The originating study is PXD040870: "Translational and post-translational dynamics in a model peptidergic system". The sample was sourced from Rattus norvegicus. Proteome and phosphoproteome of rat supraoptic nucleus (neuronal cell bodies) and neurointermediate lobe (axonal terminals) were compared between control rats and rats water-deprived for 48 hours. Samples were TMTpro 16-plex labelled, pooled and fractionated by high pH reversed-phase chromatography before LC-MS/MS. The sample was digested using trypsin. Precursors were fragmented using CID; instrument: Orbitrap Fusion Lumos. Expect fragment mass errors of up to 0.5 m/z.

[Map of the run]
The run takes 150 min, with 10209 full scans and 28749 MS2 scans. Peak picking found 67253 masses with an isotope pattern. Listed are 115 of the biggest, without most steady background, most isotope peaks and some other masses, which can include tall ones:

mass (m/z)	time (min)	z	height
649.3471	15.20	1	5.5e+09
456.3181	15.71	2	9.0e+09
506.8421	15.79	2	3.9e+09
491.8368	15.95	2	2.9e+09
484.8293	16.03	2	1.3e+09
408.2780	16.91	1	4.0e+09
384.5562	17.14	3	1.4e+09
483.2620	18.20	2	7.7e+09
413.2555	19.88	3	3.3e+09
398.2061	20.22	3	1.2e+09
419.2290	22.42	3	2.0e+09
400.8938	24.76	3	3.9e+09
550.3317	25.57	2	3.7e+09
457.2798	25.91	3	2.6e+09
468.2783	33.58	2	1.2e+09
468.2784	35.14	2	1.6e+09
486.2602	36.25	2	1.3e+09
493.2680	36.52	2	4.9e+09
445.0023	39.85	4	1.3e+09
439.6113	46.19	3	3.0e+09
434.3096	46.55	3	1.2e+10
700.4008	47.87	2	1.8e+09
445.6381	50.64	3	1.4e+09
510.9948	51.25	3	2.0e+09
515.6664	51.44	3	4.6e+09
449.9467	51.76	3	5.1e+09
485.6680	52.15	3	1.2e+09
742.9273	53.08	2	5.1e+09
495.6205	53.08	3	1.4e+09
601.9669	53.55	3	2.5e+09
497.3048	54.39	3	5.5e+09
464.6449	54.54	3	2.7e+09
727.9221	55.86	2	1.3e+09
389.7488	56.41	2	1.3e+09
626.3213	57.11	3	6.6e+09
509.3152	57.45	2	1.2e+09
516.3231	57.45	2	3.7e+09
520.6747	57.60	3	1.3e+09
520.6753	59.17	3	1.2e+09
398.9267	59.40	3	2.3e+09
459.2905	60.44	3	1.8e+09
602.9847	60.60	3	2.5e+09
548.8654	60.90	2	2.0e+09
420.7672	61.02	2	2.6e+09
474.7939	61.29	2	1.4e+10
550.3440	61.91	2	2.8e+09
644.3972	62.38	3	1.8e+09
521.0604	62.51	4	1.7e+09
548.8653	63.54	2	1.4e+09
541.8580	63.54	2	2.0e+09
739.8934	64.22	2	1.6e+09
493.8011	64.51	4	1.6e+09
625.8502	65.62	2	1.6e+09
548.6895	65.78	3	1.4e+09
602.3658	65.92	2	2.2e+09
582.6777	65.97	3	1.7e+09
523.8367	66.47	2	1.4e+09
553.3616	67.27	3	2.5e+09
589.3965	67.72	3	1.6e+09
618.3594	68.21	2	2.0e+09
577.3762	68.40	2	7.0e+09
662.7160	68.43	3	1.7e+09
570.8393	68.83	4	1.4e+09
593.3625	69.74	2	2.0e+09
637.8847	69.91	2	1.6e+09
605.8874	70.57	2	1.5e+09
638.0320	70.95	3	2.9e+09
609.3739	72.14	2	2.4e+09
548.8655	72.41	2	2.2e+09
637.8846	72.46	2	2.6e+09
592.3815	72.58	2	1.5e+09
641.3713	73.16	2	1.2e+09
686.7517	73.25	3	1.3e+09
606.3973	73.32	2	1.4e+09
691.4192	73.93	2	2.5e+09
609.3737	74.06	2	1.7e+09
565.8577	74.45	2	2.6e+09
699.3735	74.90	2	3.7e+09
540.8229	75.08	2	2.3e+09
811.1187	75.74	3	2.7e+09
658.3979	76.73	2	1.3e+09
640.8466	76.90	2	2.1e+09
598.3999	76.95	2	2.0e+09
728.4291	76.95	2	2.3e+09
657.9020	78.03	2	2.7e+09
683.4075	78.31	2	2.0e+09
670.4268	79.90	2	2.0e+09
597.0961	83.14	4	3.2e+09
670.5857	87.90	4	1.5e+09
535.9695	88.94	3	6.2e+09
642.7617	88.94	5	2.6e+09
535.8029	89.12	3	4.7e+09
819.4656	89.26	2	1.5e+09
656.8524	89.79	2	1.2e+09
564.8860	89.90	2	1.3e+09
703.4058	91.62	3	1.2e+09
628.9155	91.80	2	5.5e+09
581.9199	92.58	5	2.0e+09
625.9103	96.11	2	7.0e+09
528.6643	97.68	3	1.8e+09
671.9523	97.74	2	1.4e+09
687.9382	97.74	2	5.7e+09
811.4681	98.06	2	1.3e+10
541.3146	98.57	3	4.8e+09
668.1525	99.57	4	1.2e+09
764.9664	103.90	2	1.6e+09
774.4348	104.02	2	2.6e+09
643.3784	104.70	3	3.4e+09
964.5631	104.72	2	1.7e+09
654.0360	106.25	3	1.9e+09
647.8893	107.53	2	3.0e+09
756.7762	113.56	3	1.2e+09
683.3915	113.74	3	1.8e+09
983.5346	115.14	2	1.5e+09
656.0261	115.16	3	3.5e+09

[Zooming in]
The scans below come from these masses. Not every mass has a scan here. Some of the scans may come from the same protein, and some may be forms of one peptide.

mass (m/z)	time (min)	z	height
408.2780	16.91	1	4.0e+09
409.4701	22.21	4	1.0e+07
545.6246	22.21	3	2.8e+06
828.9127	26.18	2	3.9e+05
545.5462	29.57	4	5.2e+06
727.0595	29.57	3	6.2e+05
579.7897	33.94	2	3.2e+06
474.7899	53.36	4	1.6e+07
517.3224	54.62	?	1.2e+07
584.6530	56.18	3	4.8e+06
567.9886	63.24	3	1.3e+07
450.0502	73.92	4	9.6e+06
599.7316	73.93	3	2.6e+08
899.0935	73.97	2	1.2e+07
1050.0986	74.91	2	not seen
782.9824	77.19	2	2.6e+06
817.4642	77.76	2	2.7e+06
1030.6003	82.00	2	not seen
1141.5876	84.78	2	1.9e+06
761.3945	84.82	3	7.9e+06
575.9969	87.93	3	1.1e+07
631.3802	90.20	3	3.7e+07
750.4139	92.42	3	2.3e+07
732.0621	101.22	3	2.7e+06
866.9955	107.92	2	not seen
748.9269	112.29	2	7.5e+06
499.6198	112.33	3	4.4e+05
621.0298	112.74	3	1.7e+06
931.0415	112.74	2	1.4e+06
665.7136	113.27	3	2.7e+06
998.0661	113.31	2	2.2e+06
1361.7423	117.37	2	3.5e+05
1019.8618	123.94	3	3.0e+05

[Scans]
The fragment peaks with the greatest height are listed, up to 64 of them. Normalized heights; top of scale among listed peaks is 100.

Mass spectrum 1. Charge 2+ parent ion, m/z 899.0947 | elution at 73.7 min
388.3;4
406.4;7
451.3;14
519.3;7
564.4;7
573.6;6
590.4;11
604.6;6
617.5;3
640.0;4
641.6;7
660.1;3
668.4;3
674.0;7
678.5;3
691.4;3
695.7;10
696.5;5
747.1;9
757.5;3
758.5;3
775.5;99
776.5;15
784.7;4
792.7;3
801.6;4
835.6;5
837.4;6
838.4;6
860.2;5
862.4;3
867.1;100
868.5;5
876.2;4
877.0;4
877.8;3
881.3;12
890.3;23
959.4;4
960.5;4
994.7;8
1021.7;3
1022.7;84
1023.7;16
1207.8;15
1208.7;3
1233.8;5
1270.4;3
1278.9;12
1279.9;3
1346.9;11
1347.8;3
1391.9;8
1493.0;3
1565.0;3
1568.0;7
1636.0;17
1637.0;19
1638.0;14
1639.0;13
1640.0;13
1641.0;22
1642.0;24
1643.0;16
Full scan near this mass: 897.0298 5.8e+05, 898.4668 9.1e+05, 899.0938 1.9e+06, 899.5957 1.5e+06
Peptide call: [TMTpro]-TLAK[TMTpro]PNLK[TMTpro] (confidence 0.99)
Source protein: Trifunctional enzyme subunit beta, mitochondrial (Hadhb, Q60587)
Fragment ions: 388.3 -> y4++, 406.4 -> b1, 451.3 -> y1, 519.3 -> b2, 564.4 -> y2, 590.4 -> b3, 604.6 -> y5++, 640.0 -> y6++, 674.0 -> b7++, 678.5 -> y3, 757.5 -> y4-H2O, 758.5 -> y4-NH3, 775.5 -> y4, 776.5 -> y4 iso1, 890.3 -> parent-H2O++, 994.7 -> a4, 1022.7 -> b4, 1023.7 -> b4 iso1, 1207.8 -> y5, 1208.7 -> y5 iso1, 1233.8 -> b6, 1278.9 -> y6, 1279.9 -> y6 iso1, 1346.9 -> b7, 1347.8 -> b7 iso1, 1391.9 -> y7

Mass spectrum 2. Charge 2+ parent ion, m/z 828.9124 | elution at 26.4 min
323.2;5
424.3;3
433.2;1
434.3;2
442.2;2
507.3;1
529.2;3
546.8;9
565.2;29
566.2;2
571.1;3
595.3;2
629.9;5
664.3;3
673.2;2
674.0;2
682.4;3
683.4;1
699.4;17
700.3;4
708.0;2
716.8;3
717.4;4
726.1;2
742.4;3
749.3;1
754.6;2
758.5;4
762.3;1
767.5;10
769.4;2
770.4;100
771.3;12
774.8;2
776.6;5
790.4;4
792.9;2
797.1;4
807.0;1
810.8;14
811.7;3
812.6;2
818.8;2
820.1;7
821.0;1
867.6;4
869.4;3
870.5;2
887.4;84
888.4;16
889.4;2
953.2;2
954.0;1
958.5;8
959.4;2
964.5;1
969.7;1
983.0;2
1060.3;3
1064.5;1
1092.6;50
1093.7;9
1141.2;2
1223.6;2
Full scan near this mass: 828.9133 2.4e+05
Peptide call: [TMTpro]-EHQAPPQPSSSTS (confidence 0.99)
Source protein: ATP-dependent RNA helicase (Ddx24, A0A8I6AFW4)
Fragment ions: 546.8 -> b7++, 565.2 -> y6, 566.2 -> y6 iso1, 682.4 -> b3-NH3, 683.4 -> b3-NH3 iso1, 699.4 -> b3, 700.3 -> b3 iso1, 742.4 -> a4, 767.5 -> b12-H2O++, 770.4 -> b4, 771.3 -> b4 iso1, 790.4 -> y8, 820.1 -> parent-H2O++, 867.6 -> b5, 869.4 -> y9-H2O, 870.5 -> y9-H2O iso1, 887.4 -> y9, 888.4 -> y9 iso1, 958.5 -> y10, 959.4 -> y10 iso1, 1092.6 -> b7, 1093.7 -> b7 iso1, 1223.6 -> y12

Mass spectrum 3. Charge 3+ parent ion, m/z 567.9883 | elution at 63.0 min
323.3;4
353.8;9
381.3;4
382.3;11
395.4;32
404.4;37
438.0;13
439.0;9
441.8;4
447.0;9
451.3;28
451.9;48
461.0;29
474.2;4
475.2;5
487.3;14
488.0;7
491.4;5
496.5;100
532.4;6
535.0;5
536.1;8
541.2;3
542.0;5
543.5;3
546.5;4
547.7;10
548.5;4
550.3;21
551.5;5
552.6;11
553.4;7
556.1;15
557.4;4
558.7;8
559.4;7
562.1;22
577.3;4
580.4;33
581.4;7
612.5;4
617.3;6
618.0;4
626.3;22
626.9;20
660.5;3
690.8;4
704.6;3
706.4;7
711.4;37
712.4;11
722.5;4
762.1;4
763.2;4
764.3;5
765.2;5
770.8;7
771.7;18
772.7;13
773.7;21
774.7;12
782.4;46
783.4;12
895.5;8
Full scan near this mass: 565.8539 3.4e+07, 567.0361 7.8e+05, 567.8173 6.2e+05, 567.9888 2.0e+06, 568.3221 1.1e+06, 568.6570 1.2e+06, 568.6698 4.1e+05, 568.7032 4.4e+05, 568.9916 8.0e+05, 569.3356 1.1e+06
Peptide call: [TMTpro]-YTHTIAMEK[TMTpro] (confidence 0.99)
Source protein: Polyribonucleotide nucleotidyltransferase 1, mitochondrial (Pnpt1, G3V6G7)
Fragment ions: 353.8 -> b3++, 395.4 -> b4-H2O++, 404.4 -> b4++, 451.3 -> y1, 451.9 -> b5-H2O++, 461.0 -> b5++, 487.3 -> b6-H2O++, 496.5 -> b6++, 580.4 -> y2, 581.4 -> y2 iso1, 626.3 -> b8++, 706.4 -> b3, 711.4 -> y3, 712.4 -> y3 iso1, 782.4 -> y4, 783.4 -> y4 iso1, 895.5 -> y5

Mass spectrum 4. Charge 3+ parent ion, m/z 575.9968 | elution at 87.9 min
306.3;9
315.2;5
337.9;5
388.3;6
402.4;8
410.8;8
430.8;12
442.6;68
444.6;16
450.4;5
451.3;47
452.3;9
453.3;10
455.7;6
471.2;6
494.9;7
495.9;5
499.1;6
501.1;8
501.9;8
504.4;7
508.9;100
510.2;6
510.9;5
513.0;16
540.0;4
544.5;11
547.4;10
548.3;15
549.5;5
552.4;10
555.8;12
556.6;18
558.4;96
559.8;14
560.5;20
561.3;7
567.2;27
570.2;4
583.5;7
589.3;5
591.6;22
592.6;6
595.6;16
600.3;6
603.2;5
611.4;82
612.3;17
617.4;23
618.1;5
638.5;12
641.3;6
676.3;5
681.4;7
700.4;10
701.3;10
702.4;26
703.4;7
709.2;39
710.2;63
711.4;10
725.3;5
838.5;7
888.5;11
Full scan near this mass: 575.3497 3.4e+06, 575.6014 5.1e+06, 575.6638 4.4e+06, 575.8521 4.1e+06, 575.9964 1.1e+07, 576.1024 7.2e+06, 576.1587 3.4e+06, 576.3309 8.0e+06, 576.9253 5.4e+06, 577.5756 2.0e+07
Peptide call: [TMTpro]-HFLWQVC[Carbamidomethyl]K[TMTpro] (confidence 0.99)
Source protein: HECT domain E3 ubiquitin protein ligase 4 (Hectd4, A0A8I5ZZM0)
Fragment ions: 306.3 -> y2++, 451.3 -> y1, 452.3 -> y1 iso1, 508.9 -> b5++, 513.0 -> y5++, 558.4 -> b6++, 589.3 -> b2, 611.4 -> y2, 612.3 -> y2 iso1, 638.5 -> b7++, 702.4 -> b3, 703.4 -> b3 iso1, 710.2 -> y3, 711.4 -> y3 iso1, 838.5 -> y4, 888.5 -> b4

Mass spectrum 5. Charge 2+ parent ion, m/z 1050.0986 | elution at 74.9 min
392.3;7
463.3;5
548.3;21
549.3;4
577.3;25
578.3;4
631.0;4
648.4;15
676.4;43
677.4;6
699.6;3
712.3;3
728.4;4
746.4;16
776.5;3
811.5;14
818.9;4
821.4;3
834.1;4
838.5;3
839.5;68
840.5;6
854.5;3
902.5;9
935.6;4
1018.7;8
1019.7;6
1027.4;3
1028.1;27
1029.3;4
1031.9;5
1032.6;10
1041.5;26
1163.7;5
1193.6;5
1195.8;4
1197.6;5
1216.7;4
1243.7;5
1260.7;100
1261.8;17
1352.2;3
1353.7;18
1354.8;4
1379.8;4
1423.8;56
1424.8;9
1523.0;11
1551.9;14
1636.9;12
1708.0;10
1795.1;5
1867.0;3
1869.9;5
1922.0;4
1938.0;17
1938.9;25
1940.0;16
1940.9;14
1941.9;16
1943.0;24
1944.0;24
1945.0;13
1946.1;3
Peptide call: [TMTpro]-SANVYPNFRPTPK[TMTpro] (confidence 0.99)
Source protein: NADH dehydrogenase [ubiquinone] 1 beta subcomplex subunit 4 (Ndufb4, A0A8I5ZPY8)
Fragment ions: 392.3 -> b1, 463.3 -> b2, 548.3 -> y2, 577.3 -> b3, 578.3 -> b3 iso1, 631.0 -> y8++, 648.4 -> a4, 676.4 -> b4, 677.4 -> b4 iso1, 728.4 -> y4-H2O, 746.4 -> y4, 776.5 -> b11++, 811.5 -> a5, 818.9 -> y11++, 821.4 -> b5-H2O, 839.5 -> b5, 840.5 -> b5 iso1, 854.5 -> y12++, 902.5 -> y5, 1032.6 -> b7-H2O or y6-NH3, 1163.7 -> y7, 1197.6 -> b8, 1243.7 -> y8-NH3, 1260.7 -> y8, 1261.8 -> y8 iso1, 1353.7 -> b9, 1354.8 -> b9 iso1, 1423.8 -> y9, 1424.8 -> y9 iso1, 1523.0 -> y10, 1551.9 -> b11, 1636.9 -> y11, 1708.0 -> y12

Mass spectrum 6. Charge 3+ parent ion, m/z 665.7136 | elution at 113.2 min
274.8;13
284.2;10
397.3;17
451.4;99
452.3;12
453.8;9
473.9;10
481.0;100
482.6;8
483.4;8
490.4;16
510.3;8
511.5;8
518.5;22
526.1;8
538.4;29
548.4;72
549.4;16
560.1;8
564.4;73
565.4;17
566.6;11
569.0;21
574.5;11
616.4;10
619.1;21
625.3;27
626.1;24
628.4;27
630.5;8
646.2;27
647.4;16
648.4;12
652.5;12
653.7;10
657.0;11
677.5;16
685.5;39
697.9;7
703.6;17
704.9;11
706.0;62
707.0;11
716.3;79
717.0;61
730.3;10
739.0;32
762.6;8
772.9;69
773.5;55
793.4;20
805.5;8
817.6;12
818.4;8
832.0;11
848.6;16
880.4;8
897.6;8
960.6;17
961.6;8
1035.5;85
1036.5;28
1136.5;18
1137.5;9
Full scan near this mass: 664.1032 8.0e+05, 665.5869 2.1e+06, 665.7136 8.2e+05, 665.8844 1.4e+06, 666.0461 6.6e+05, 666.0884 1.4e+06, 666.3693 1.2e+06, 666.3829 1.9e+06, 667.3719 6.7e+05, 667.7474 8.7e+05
Peptide call: [TMTpro]-DVNC[Carbamidomethyl]LEPWLIK[TMTpro] (confidence 0.99)
Source protein: 3'-5' RNA helicase YTHDC2 (Ythdc2, A0A8I5ZKH1)
Fragment ions: 451.4 -> y1, 452.3 -> y1 iso1, 453.8 -> b5++, 481.0 -> y5++, 518.5 -> b6++, 564.4 -> y2, 565.4 -> y2 iso1, 677.5 -> y3, 716.3 -> b9++, 739.0 -> y9++, 772.9 -> b10++, 793.4 -> b4, 960.6 -> y5, 961.6 -> y5 iso1, 1035.5 -> b6, 1036.5 -> b6 iso1

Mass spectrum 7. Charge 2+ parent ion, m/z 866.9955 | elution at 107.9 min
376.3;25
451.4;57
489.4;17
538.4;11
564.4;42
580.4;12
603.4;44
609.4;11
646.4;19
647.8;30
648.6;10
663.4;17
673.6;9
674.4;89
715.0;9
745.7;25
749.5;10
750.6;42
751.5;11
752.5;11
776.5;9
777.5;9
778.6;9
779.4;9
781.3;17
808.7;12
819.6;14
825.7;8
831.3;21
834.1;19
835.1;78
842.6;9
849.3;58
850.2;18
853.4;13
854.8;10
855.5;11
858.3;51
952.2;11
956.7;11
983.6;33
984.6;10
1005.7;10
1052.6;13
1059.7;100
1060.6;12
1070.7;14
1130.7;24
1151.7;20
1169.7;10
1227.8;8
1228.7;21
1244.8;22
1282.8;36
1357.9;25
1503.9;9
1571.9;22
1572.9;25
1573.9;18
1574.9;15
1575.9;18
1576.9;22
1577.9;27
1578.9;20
Peptide call: [TMTpro]-AMIEEFVASK[TMTpro] (confidence 0.50) or [TMTpro]-LAMEEIYQK[TMTpro] (confidence 0.20)
More than one sequence is compatible with the scan.
Source protein: DNA-binding protein SMUBP-2 (Ighmbp2, Q9EQN5), if the peptide is right
Fragment ions under the best match: 376.3 -> b1, 451.4 -> y1, 489.4 -> b2-H2O, 538.4 -> y2, 609.4 -> y3, 749.5 -> b4, 855.5 -> y5, 858.3 -> parent-H2O++, 1282.8 -> b9, 1357.9 -> y9

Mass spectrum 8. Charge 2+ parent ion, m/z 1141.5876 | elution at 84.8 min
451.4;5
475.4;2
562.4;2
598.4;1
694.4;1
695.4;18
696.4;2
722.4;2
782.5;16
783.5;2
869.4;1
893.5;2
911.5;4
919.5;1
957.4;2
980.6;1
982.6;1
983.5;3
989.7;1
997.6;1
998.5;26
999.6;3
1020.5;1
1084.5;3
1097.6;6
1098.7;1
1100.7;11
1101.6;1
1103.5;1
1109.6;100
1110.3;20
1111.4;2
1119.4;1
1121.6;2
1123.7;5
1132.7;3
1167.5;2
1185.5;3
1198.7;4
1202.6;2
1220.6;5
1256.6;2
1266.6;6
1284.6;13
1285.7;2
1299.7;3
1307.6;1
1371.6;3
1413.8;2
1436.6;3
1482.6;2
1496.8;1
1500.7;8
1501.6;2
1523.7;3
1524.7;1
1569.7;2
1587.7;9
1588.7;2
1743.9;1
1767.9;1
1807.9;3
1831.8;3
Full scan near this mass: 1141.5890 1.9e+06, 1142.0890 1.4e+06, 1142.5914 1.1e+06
Peptide call: [TMTpro]-GISC[Carbamidomethyl]M[Oxidation]NTTVSESPFK[TMTpro] (confidence 0.99)
Source protein: inorganic diphosphatase (Ppa1, Q499R7)
Fragment ions: 451.4 -> y1, 475.4 -> b2, 598.4 -> y2, 695.4 -> y3, 696.4 -> y3 iso1, 722.4 -> b4, 782.5 -> y4, 783.5 -> y4 iso1, 869.4 -> b5, 911.5 -> y5, 983.5 -> b6, 998.5 -> y6, 999.6 -> y6 iso1, 1084.5 -> b7, 1097.6 -> y7, 1098.7 -> y7 iso1, 1132.7 -> parent-H2O++, 1167.5 -> b8-H2O, 1185.5 -> b8, 1198.7 -> y8, 1266.6 -> b9-H2O, 1284.6 -> b9, 1285.7 -> b9 iso1, 1299.7 -> y9, 1371.6 -> b10, 1413.8 -> y10, 1482.6 -> b11-H2O, 1500.7 -> b11, 1501.6 -> b11 iso1, 1569.7 -> b12-H2O, 1587.7 -> b12, 1588.7 -> b12 iso1, 1807.9 -> y13, 1831.8 -> b14

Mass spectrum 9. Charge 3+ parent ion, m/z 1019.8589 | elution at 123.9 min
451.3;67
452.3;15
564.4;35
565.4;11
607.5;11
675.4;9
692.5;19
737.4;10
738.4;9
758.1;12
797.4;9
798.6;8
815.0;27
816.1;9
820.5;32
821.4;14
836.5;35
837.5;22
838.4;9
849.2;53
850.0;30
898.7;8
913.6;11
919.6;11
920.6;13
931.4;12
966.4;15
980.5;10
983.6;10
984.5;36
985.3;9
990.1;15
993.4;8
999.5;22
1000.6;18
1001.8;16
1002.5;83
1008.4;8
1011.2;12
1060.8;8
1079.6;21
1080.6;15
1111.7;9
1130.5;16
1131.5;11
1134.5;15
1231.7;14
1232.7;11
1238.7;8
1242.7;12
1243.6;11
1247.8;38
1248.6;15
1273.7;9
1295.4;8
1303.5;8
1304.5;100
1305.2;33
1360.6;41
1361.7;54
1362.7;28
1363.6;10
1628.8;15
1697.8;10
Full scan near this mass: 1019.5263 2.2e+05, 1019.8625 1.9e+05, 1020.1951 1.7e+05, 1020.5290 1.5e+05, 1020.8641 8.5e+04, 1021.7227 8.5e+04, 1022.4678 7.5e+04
Peptide call: [TMTpro]-GFEVVYMTEPIDEYC[Carbamidomethyl]VQQLK[TMTpro] with an M+1 precursor (confidence 0.45) or [TMTpro]-GFEVVYMTEPIDEYC[Carbamidomethyl]VQ[Deamidated]QLK[TMTpro] (confidence 0.25)
The extra dalton could be deamidation or an isotope peak.
Source protein: Heat shock protein HSP 90-beta (Hsp90ab1, P34058), if the peptide is right
Fragment ions under the best match: 451.3 -> y1, 452.3 -> y1 iso1, 564.4 -> y2, 565.4 -> y2 iso1, 675.4 -> y3-NH3, 692.5 -> y3, 737.4 -> b4, 820.5 -> y4, 821.4 -> y4 iso1, 836.5 -> b5, 837.5 -> b5 iso1, 849.2 -> y11++, 913.6 -> y12++, 919.6 -> y5, 980.5 -> b14-H2O++, 999.5 -> b6, 1000.6 -> b6 iso1, 1079.6 -> y6, 1080.6 -> y6 iso1, 1130.5 -> b7, 1131.5 -> b7 iso1, 1231.7 -> b8, 1232.7 -> b8 iso1, 1242.7 -> y7, 1243.6 -> y7 iso1, 1303.5 -> b19++, 1360.6 -> b9

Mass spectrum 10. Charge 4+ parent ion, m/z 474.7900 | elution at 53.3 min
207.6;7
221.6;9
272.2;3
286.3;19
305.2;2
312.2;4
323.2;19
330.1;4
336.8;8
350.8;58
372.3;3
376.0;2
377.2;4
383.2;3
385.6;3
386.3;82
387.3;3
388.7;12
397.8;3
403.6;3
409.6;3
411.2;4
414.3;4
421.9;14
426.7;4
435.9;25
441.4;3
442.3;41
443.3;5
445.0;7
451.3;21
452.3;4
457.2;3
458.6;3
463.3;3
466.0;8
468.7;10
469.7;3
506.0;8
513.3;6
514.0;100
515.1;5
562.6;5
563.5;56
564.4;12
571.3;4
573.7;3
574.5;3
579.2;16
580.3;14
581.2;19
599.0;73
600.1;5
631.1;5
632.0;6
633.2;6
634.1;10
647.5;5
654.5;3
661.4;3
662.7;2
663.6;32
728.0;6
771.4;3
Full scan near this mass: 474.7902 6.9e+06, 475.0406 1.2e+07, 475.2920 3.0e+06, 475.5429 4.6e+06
Peptide call: [TMTpro]-HEEALK[TMTpro]EK[TMTpro] (confidence 0.99)
Source protein: Radial spoke head 10 homolog B (Rsph10b, Q66HB5)
Fragment ions: 221.6 -> b1++, 286.3 -> b2++, 350.8 -> b3++, 386.3 -> b4++, 414.3 -> a1, 442.3 -> b1, 443.3 -> b1 iso1, 451.3 -> y1, 452.3 -> y1 iso1, 563.5 -> y4++, 571.3 -> b2, 599.0 -> y5++, 663.6 -> y6++, 771.4 -> b4

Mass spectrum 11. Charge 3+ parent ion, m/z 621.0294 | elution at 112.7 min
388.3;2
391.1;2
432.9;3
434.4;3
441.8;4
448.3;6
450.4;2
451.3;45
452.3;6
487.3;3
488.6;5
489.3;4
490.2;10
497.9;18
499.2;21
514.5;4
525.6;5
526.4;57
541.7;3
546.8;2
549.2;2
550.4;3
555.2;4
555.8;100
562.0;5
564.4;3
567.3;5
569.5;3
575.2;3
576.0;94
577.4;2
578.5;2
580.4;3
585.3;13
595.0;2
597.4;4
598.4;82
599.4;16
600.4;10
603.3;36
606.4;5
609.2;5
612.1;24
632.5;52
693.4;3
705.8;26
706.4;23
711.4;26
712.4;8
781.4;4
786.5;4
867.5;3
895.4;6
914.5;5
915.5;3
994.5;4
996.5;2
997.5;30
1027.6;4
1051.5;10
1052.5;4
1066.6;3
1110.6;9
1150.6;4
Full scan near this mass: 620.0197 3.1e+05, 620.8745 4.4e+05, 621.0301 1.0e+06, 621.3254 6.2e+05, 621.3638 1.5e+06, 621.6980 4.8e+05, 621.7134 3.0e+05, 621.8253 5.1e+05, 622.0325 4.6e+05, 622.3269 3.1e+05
Peptide call: [TMTpro]-AFGEDAVGVIFK[TMTpro] (confidence 0.99)
Source protein: Phosphatidylinositol 4,5-bisphosphate 3-kinase catalytic subunit beta isoform (Pik3cb, Q9Z1L0)
Fragment ions: 448.3 -> b6++, 451.3 -> y1, 452.3 -> y1 iso1, 497.9 -> b7++, 526.4 -> b8++, 576.0 -> b9++, 598.4 -> y2, 599.4 -> y2 iso1, 632.5 -> b10++, 693.4 -> y3-H2O, 705.8 -> b11++, 711.4 -> y3, 712.4 -> y3 iso1, 867.5 -> y5, 895.4 -> b6, 994.5 -> b7, 1051.5 -> b8, 1052.5 -> b8 iso1, 1150.6 -> b9

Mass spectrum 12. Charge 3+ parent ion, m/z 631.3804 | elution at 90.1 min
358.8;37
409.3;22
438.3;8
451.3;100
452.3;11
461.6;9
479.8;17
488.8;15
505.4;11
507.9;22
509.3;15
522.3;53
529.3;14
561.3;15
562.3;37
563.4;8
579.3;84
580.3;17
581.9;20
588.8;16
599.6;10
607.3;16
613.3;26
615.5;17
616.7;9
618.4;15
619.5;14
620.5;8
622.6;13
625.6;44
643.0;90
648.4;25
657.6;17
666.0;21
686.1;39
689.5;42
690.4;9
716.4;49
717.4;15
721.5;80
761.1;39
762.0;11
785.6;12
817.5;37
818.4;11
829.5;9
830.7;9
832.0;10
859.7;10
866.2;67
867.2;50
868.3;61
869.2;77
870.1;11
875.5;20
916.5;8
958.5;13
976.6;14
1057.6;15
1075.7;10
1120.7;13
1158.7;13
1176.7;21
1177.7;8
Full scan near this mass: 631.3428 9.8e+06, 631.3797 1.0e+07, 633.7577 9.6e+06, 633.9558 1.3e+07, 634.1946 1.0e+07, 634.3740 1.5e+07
Peptide call: [TMTpro]-SILAWTVTHQK[TMTpro] (confidence 0.99)
Source protein: Alpha-galactosidase (Gla, A0ABK0LNX9)
Fragment ions: 358.8 -> y3++, 409.3 -> y4++, 438.3 -> b5++, 451.3 -> y1, 452.3 -> y1 iso1, 479.8 -> b6-H2O++, 488.8 -> b6++, 505.4 -> b2, 509.3 -> y6++, 529.3 -> b7-H2O++, 562.3 -> y2-NH3, 563.4 -> y2-NH3 iso1, 579.3 -> y2, 580.3 -> y2 iso1, 588.8 -> b8++, 618.4 -> b3, 625.6 -> parent-H2O+++, 648.4 -> b9-H2O++, 657.6 -> b9++, 689.5 -> b4, 690.4 -> b4 iso1, 716.4 -> y3, 717.4 -> y3 iso1, 721.5 -> b10++, 817.5 -> y4, 818.4 -> y4 iso1, 875.5 -> b5, 916.5 -> y5, 958.5 -> b6-H2O, 976.6 -> b6, 1057.6 -> b7-H2O, 1075.7 -> b7, 1158.7 -> b8-H2O, 1176.7 -> b8, 1177.7 -> b8 iso1

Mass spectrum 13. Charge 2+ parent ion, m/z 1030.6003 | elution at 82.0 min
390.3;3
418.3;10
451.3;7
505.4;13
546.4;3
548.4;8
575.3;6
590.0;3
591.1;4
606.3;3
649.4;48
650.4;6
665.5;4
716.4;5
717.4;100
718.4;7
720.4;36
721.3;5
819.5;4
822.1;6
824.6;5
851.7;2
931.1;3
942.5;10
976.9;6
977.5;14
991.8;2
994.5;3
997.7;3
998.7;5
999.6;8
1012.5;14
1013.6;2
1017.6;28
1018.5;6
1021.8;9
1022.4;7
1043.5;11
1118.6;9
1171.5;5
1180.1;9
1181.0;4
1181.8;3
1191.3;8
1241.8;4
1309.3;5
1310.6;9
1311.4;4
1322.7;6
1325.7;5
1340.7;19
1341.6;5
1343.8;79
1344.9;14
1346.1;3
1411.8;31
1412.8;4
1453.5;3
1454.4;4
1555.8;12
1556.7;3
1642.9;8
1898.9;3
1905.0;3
Peptide call: [TMTpro]-LSPDPQTPTVAPTK[TMTpro] (confidence 0.99)
Source protein: Microtubule-associated serine/threonine-protein kinase 1 (Mast1, Q810W7)
Fragment ions: 390.3 -> a1, 418.3 -> b1, 451.3 -> y1, 505.4 -> b2, 649.4 -> y3, 650.4 -> y3 iso1, 717.4 -> b4, 718.4 -> b4 iso1, 720.4 -> y4, 721.3 -> y4 iso1, 819.5 -> y5, 822.1 -> y13++, 942.5 -> b6, 999.6 -> y7-H2O, 1017.6 -> y7, 1018.5 -> y7 iso1, 1021.8 -> parent-H2O++, 1043.5 -> b7, 1118.6 -> y8, 1241.8 -> b9, 1322.7 -> b10-H2O, 1325.7 -> y10-H2O, 1340.7 -> b10, 1341.6 -> b10 iso1, 1343.8 -> y10, 1344.9 -> y10 iso1, 1411.8 -> b11, 1412.8 -> b11 iso1, 1555.8 -> y12, 1556.7 -> y12 iso1, 1642.9 -> y13

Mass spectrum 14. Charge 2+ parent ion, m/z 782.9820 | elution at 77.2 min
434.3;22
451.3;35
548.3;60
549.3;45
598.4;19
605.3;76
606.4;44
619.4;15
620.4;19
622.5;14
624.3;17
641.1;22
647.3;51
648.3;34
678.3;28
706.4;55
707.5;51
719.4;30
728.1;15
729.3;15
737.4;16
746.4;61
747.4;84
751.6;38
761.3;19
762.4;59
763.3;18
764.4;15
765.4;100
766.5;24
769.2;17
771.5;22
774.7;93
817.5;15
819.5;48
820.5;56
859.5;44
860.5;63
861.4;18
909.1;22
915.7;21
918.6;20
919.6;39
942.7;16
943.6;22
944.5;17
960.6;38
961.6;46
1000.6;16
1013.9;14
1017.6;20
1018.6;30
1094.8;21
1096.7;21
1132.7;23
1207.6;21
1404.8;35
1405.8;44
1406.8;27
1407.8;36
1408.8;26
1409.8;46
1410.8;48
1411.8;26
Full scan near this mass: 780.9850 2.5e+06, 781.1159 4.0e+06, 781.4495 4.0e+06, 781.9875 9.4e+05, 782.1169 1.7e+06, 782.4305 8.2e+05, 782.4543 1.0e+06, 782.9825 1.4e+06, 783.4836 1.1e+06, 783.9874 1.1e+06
Peptide call: [TMTpro]-ENVVLTGPK[TMTpro] (confidence 0.99)
Source protein: 3'-5' RNA helicase YTHDC2 (Ythdc2, A0A8I5ZKH1)
Fragment ions: 434.3 -> b1, 451.3 -> y1, 548.3 -> y2, 605.3 -> y3, 619.4 -> a3, 647.3 -> b3, 706.4 -> y4, 746.4 -> b4, 819.5 -> y5, 859.5 -> b5, 918.6 -> y6, 943.6 -> b6-NH3, 960.6 -> b6, 1000.6 -> b7-NH3 or y7-NH3, 1017.6 -> b7 or y7

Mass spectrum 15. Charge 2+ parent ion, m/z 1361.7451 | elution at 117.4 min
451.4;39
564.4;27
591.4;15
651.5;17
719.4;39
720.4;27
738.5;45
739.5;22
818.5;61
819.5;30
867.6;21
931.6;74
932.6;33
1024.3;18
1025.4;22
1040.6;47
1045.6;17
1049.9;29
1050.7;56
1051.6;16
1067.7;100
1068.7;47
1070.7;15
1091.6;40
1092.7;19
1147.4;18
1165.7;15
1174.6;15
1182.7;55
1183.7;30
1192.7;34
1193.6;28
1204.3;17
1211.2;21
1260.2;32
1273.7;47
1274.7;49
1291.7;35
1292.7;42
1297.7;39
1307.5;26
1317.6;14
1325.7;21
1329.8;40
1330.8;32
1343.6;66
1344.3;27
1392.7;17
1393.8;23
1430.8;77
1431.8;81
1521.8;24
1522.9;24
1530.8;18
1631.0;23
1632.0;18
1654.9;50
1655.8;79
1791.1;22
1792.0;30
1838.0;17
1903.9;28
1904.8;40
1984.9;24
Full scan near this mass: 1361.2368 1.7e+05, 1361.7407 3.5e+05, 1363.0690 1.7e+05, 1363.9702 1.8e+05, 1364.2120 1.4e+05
Peptide call: [TMTpro]-GQTQVLC[Carbamidomethyl]TVTFDSLESSIK[TMTpro] with an M+1 precursor (confidence 0.99)
Source protein: Polyribonucleotide nucleotidyltransferase 1, mitochondrial (Pnpt1, G3V6G7)
Fragment ions: 451.4 -> y1, 564.4 -> y2, 591.4 -> b3, 651.5 -> y3, 719.4 -> b4, 738.5 -> y4, 739.5 -> y4 iso1, 818.5 -> b5, 819.5 -> b5 iso1, 867.6 -> y5, 931.6 -> b6, 932.6 -> b6 iso1, 1067.7 -> y7, 1068.7 -> y7 iso1, 1091.6 -> b7, 1092.7 -> b7 iso1, 1165.7 -> y8-NH3, 1174.6 -> b8-H2O, 1182.7 -> y8, 1183.7 -> y8 iso1, 1192.7 -> b8, 1193.6 -> b8 iso1, 1273.7 -> b9-H2O, 1274.7 -> b9-NH3, 1291.7 -> b9, 1329.8 -> y9, 1330.8 -> y9 iso1, 1392.7 -> b10, 1430.8 -> y10, 1431.8 -> y10 iso1, 1521.8 -> b11-H2O, 1522.9 -> b11-H2O iso1, 1631.0 -> y12, 1632.0 -> y12 iso1, 1654.9 -> b12, 1791.1 -> y13, 1792.0 -> y13 iso1, 1838.0 -> b14-NH3, 1903.9 -> y14, 1904.8 -> y14 iso1

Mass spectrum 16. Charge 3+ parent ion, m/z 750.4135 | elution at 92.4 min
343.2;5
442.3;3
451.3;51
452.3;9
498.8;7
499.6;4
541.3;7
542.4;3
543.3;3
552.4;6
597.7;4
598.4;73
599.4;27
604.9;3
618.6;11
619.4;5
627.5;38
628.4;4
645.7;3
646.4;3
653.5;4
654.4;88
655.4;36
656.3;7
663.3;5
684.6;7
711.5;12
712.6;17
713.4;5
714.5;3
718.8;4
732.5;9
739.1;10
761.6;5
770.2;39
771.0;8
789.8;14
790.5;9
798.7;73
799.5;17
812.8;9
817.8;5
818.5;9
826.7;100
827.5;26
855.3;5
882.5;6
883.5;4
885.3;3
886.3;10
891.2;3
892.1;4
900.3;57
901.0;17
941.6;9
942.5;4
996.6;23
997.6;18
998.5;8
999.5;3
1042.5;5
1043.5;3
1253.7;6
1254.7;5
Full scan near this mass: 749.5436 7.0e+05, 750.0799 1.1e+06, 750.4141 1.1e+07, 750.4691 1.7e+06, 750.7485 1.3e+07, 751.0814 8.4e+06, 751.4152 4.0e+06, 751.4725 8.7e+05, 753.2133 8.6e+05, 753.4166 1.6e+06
Peptide call: [TMTpro]-HVIPMNPNTDDLFK[TMTpro] (confidence 0.99)
Source protein: Plastin-3 (Pls3, Q63598)
Fragment ions: 442.3 -> b1, 451.3 -> y1, 452.3 -> y1 iso1, 498.8 -> b6++, 541.3 -> b2, 542.4 -> b2 iso1, 598.4 -> y2, 599.4 -> y2 iso1, 627.5 -> y8++, 654.4 -> b3, 655.4 -> b3 iso1, 684.6 -> y9++, 711.5 -> y3, 712.6 -> b10++, 770.2 -> b11++, 798.7 -> y11++, 826.7 -> b12++ or y4, 882.5 -> b5, 883.5 -> b5 iso1, 900.3 -> b13++, 941.6 -> y5, 942.5 -> y5 iso1, 996.6 -> b6, 997.6 -> b6 iso1, 1042.5 -> y6, 1043.5 -> y6 iso1, 1253.7 -> y8, 1254.7 -> y8 iso1

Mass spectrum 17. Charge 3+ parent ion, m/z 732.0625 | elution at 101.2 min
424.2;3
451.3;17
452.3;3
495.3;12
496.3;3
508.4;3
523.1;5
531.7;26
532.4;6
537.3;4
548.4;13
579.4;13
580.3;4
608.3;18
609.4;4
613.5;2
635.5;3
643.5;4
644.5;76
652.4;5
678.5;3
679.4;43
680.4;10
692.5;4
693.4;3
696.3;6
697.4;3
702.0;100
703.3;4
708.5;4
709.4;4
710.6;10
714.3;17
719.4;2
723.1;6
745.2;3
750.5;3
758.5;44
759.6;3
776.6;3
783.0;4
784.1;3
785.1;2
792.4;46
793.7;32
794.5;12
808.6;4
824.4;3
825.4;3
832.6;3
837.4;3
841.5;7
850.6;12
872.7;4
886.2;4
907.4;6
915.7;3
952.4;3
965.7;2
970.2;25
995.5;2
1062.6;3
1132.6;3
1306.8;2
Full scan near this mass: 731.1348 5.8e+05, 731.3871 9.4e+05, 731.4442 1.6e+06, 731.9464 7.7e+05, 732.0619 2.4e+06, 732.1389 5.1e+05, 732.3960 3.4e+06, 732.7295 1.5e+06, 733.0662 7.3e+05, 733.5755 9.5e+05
Peptide call: [Acetyl]-AAAPAALALDPQPQEEQK[TMTpro] (confidence 0.99)
Source protein: Rab GTPase-binding effector protein 2 (Rabep2, Q62835)
Fragment ions: 424.2 -> b5, 451.3 -> y1, 452.3 -> y1 iso1, 495.3 -> b6, 496.3 -> b6 iso1, 531.7 -> y6++, 579.4 -> y2, 608.3 -> b7, 609.4 -> b7 iso1, 644.5 -> y8++, 679.4 -> b8 or b14++, 702.0 -> y9++, 708.5 -> y3, 758.5 -> y10++, 792.4 -> b9, 837.4 -> y4, 850.6 -> y12++, 907.4 -> b10, 970.2 -> y15++, 1062.6 -> y6, 1132.6 -> b12

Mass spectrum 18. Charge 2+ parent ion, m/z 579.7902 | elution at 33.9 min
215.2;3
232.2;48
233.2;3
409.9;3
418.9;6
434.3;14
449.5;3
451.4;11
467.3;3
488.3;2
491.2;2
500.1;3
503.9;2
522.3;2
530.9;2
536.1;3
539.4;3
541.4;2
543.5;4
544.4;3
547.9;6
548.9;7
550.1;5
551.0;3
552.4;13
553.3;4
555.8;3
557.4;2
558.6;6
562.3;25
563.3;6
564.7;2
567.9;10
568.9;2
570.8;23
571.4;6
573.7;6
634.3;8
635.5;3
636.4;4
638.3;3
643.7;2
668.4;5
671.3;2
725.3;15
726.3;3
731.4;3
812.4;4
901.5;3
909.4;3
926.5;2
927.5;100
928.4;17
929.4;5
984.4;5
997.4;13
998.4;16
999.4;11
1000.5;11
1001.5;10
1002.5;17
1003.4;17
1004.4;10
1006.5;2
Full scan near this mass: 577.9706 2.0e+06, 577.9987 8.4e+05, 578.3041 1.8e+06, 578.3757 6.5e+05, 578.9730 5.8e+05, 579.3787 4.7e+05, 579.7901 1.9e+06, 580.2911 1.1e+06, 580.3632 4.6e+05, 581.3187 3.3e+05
Peptide call: [TMTpro]-EFSGSDGR (confidence 0.95)
Source protein: SNW domain-containing protein 1 (Snw1, D4A8G7)
Fragment ions: 215.2 -> y2-NH3, 232.2 -> y2, 434.3 -> b1 or y4, 491.2 -> y5, 570.8 -> parent-H2O++, 668.4 -> b3, 725.3 -> y7 or b4, 812.4 -> b5, 909.4 -> b6-H2O, 927.5 -> b6, 928.4 -> b6 iso1, 984.4 -> b7

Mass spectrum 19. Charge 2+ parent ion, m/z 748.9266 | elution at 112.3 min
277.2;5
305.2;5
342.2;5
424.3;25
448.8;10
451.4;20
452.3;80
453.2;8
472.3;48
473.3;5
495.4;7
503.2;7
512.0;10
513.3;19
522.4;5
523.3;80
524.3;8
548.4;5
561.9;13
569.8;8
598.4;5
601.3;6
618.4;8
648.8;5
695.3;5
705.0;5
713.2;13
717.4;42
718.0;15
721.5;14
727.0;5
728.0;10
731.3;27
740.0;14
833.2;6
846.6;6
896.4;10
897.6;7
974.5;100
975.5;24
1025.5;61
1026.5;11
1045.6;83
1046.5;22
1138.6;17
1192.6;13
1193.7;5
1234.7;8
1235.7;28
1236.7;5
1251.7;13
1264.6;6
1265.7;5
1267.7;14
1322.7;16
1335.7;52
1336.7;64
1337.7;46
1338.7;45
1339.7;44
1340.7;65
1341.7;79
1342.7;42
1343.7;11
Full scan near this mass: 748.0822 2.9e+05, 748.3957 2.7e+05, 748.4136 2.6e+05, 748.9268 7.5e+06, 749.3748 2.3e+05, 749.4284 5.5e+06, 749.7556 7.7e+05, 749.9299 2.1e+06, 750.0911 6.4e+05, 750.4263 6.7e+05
Peptide call: [TMTpro]-FAPEFELLAR (confidence 0.99)
Source protein: DnaJ homolog subfamily C member 10 (Dnajc10, Q498R3)
Fragment ions: 342.2 -> y3-NH3, 424.3 -> a1, 452.3 -> b1, 453.2 -> b1 iso1, 472.3 -> y4, 473.3 -> y4 iso1, 495.4 -> a2, 523.3 -> b2, 524.3 -> b2 iso1, 601.3 -> y5, 721.5 -> a4, 731.3 -> b4-H2O or y6-NH3, 740.0 -> parent-H2O++, 896.4 -> b5, 897.6 -> b5 iso1, 974.5 -> y8, 975.5 -> y8 iso1, 1025.5 -> b6, 1026.5 -> b6 iso1, 1045.6 -> y9, 1046.5 -> y9 iso1, 1138.6 -> b7, 1251.7 -> b8, 1322.7 -> b9

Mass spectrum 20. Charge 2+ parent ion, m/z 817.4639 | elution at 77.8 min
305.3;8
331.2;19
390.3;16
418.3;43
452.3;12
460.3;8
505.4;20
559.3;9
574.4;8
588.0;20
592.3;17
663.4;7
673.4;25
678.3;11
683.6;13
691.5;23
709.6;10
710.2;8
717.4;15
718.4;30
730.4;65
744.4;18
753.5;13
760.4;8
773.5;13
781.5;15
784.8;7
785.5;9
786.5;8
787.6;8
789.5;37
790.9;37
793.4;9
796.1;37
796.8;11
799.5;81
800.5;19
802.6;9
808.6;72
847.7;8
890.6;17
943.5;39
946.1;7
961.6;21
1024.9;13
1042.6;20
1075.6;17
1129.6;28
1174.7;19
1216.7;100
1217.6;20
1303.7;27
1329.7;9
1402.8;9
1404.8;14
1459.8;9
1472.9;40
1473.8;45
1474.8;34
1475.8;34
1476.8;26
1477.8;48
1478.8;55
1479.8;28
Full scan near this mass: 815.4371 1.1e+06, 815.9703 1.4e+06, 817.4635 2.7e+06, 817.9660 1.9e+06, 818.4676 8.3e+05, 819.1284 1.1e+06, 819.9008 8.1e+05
Peptide call: [TMTpro]-LSSVQAANVEVGR (confidence 0.99)
Source protein: Microtubule-actin crosslinking factor 1 (Macf1, M9MMM9)
Fragment ions: 331.2 -> y3, 390.3 -> a1, 418.3 -> b1, 460.3 -> y4, 505.4 -> b2, 559.3 -> y5, 574.4 -> b3-H2O, 592.3 -> b3, 663.4 -> a4, 673.4 -> y6 or b4-H2O, 691.5 -> b4, 744.4 -> y7, 802.6 -> b5-NH3, 808.6 -> parent-H2O++, 890.6 -> b6, 943.5 -> y9, 961.6 -> b7, 1042.6 -> y10, 1075.6 -> b8, 1129.6 -> y11, 1174.7 -> b9, 1216.7 -> y12, 1217.6 -> y12 iso1, 1303.7 -> b10, 1402.8 -> b11, 1459.8 -> b12

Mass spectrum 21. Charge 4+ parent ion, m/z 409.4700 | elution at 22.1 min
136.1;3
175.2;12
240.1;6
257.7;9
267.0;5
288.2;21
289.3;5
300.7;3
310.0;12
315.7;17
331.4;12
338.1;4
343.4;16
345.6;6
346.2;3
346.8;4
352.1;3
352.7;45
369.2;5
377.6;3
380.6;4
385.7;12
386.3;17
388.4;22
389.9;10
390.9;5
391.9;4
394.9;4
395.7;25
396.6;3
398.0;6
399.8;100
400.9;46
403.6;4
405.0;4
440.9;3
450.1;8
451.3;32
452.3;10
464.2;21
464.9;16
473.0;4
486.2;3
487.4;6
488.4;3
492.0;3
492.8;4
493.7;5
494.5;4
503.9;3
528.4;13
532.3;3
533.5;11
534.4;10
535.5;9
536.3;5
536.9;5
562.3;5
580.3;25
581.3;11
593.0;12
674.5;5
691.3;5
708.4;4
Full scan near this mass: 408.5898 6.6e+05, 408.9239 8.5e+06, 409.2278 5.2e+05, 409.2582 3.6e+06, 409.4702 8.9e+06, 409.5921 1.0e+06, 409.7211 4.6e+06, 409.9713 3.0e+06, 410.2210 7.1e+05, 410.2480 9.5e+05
Peptide call: [TMTpro]-RAEHEQEYIR (confidence 0.99)
Source protein: non-specific serine/threonine protein kinase (Tnik, A0A0G2K490)
Fragment ions: 136.1 -> Y immonium, 175.2 -> y1, 288.2 -> y2, 310.0 -> b5+++, 331.4 -> b3++, 352.7 -> b6+++, 395.7 -> b7+++, 399.8 -> b4++, 451.3 -> y3, 452.3 -> y3 iso1, 464.2 -> b5++, 528.4 -> b6++, 532.3 -> b2, 562.3 -> y4-H2O, 580.3 -> y4, 581.3 -> y4 iso1, 593.0 -> b7++, 708.4 -> y5

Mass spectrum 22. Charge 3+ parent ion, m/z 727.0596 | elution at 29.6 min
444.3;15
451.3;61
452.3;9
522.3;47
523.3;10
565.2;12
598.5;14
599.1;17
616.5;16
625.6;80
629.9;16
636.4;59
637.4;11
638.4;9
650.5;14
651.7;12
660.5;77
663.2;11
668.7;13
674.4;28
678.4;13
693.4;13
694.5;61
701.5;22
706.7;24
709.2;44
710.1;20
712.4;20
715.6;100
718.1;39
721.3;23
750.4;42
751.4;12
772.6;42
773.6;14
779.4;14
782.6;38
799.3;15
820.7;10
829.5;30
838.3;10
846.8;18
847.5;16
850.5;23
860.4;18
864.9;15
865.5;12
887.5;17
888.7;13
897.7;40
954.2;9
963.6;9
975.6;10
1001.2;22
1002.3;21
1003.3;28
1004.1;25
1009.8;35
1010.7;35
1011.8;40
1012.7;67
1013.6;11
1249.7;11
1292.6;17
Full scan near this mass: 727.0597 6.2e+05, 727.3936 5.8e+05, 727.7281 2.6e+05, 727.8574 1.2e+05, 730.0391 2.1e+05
Peptide call: TGNLTEEDK[TMTpro]HNNAK[TMTpro] (confidence 0.99)
Source protein: Plastin-3 (Pls3, Q63598)
Fragment ions: 444.3 -> y5++, 451.3 -> y1, 452.3 -> y1 iso1, 522.3 -> y2, 523.3 -> y2 iso1, 565.2 -> y9+++, 636.4 -> y3, 637.4 -> y3 iso1, 660.5 -> y6++, 715.6 -> b10++, 718.1 -> y7++, 721.3 -> parent-H2O+++, 750.4 -> y4, 751.4 -> y4 iso1, 772.6 -> b11++, 782.6 -> y8++, 829.5 -> b12++, 846.8 -> y9++, 860.4 -> b8, 864.9 -> b13++, 887.5 -> y5, 897.7 -> y10++, 954.2 -> y11++, 1292.6 -> b9

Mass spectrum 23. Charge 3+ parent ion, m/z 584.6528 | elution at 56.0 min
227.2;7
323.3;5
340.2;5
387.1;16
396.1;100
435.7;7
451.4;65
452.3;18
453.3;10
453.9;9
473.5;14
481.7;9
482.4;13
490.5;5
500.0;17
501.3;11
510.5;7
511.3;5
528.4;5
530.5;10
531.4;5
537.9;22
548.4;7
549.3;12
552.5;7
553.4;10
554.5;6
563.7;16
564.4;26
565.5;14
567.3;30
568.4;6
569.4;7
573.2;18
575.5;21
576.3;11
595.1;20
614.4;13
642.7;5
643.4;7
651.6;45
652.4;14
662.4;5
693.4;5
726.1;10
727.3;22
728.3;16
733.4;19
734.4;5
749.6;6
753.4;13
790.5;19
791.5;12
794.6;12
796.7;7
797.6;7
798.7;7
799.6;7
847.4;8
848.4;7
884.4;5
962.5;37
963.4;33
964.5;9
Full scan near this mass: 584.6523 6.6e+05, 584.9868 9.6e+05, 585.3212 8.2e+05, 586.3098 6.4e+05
Peptide call: [TMTpro]-NENANDPELK[TMTpro] (confidence 0.99)
Source protein: DnaJ homolog subfamily C member 10 (Dnajc10, Q498R3)
Fragment ions: 396.1 -> y4++, 451.4 -> y1, 452.3 -> y1 iso1, 481.7 -> b6++, 501.3 -> y6-H2O++, 510.5 -> y6++, 530.5 -> b7++, 548.4 -> b2, 564.4 -> y2, 595.1 -> b8++, 651.6 -> b9++, 662.4 -> b3, 693.4 -> y3, 733.4 -> b4, 734.4 -> b4 iso1, 790.5 -> y4, 791.5 -> y4 iso1, 847.4 -> b5, 962.5 -> b6

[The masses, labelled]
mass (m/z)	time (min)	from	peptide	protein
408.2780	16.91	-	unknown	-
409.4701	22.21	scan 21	[TMTpro]-RAEHEQEYIR	Tnik
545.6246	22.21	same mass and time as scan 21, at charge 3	[TMTpro]-RAEHEQEYIR	Tnik
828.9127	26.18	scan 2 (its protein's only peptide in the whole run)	[TMTpro]-EHQAPPQPSSSTS	Ddx24 (rests on one peptide)
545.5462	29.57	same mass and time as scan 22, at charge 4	TGNLTEEDK[TMTpro]HNNAK[TMTpro]	Pls3
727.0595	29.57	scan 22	TGNLTEEDK[TMTpro]HNNAK[TMTpro]	Pls3
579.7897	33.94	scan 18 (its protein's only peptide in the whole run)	[TMTpro]-EFSGSDGR	Snw1 (rests on one peptide)
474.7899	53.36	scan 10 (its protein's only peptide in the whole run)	[TMTpro]-HEEALK[TMTpro]EK[TMTpro]	Rsph10b (rests on one peptide)
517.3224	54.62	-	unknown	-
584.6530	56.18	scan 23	[TMTpro]-NENANDPELK[TMTpro]	Dnajc10
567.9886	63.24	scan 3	[TMTpro]-YTHTIAMEK[TMTpro]	Pnpt1
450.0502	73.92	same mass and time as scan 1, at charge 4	[TMTpro]-TLAK[TMTpro]PNLK[TMTpro]	Hadhb
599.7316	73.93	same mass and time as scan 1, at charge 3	[TMTpro]-TLAK[TMTpro]PNLK[TMTpro]	Hadhb
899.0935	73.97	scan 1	[TMTpro]-TLAK[TMTpro]PNLK[TMTpro]	Hadhb
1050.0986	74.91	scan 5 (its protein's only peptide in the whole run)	[TMTpro]-SANVYPNFRPTPK[TMTpro]	Ndufb4 (rests on one peptide)
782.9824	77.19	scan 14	[TMTpro]-ENVVLTGPK[TMTpro]	Ythdc2
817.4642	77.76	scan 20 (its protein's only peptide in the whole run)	[TMTpro]-LSSVQAANVEVGR	Macf1 (rests on one peptide)
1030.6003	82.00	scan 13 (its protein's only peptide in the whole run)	[TMTpro]-LSPDPQTPTVAPTK[TMTpro]	Mast1 (rests on one peptide)
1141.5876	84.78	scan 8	[TMTpro]-GISC[Carbamidomethyl]M[Oxidation]NTTVSESPFK[TMTpro]	Ppa1
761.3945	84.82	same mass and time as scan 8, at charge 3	[TMTpro]-GISC[Carbamidomethyl]M[Oxidation]NTTVSESPFK[TMTpro]	Ppa1
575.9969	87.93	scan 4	[TMTpro]-HFLWQVC[Carbamidomethyl]K[TMTpro]	Hectd4
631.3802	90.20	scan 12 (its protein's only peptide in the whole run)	[TMTpro]-SILAWTVTHQK[TMTpro]	Gla (rests on one peptide)
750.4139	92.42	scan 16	[TMTpro]-HVIPMNPNTDDLFK[TMTpro]	Pls3
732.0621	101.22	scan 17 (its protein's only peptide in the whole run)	[Acetyl]-AAAPAALALDPQPQEEQK[TMTpro]	Rabep2 (rests on one peptide)
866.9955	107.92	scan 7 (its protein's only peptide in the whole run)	[TMTpro]-AMIEEFVASK[TMTpro] (uncertain)	Ighmbp2, if the peptide is right (rests on one peptide)
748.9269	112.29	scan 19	[TMTpro]-FAPEFELLAR	Dnajc10
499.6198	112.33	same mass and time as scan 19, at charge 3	[TMTpro]-FAPEFELLAR	Dnajc10
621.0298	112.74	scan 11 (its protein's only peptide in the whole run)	[TMTpro]-AFGEDAVGVIFK[TMTpro]	Pik3cb (rests on one peptide)
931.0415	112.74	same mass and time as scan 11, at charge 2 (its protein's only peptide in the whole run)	[TMTpro]-AFGEDAVGVIFK[TMTpro]	Pik3cb (rests on one peptide)
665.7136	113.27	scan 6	[TMTpro]-DVNC[Carbamidomethyl]LEPWLIK[TMTpro]	Ythdc2
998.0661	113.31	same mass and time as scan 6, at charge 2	[TMTpro]-DVNC[Carbamidomethyl]LEPWLIK[TMTpro]	Ythdc2
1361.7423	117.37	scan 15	[TMTpro]-GQTQVLC[Carbamidomethyl]TVTFDSLESSIK[TMTpro] with an M+1 precursor	Pnpt1
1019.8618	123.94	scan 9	[TMTpro]-GFEVVYMTEPIDEYC[Carbamidomethyl]VQQLK[TMTpro] with an M+1 precursor (only a guess)	Hsp90ab1, if the peptide is right

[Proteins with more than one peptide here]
- Scans 3 and 15: 2 peptides of Polyribonucleotide nucleotidyltransferase 1, mitochondrial (Pnpt1, G3V6G7). These scans cover residues 286-294 and 389-407 of its 784 residues.
- Scans 6 and 14: 2 peptides of 3'-5' RNA helicase YTHDC2 (Ythdc2, A0A8I5ZKH1). These scans cover residues 461-471 and 993-1001 of its 1434 residues.
- Scans 16 and 22: 2 peptides of Plastin-3 (Pls3, Q63598). These scans cover residues 145-158 and 574-587 of its 630 residues.
- Scans 19 and 23: 2 peptides of DnaJ homolog subfamily C member 10 (Dnajc10, Q498R3). These scans cover residues 376-385 and 706-715 of its 793 residues.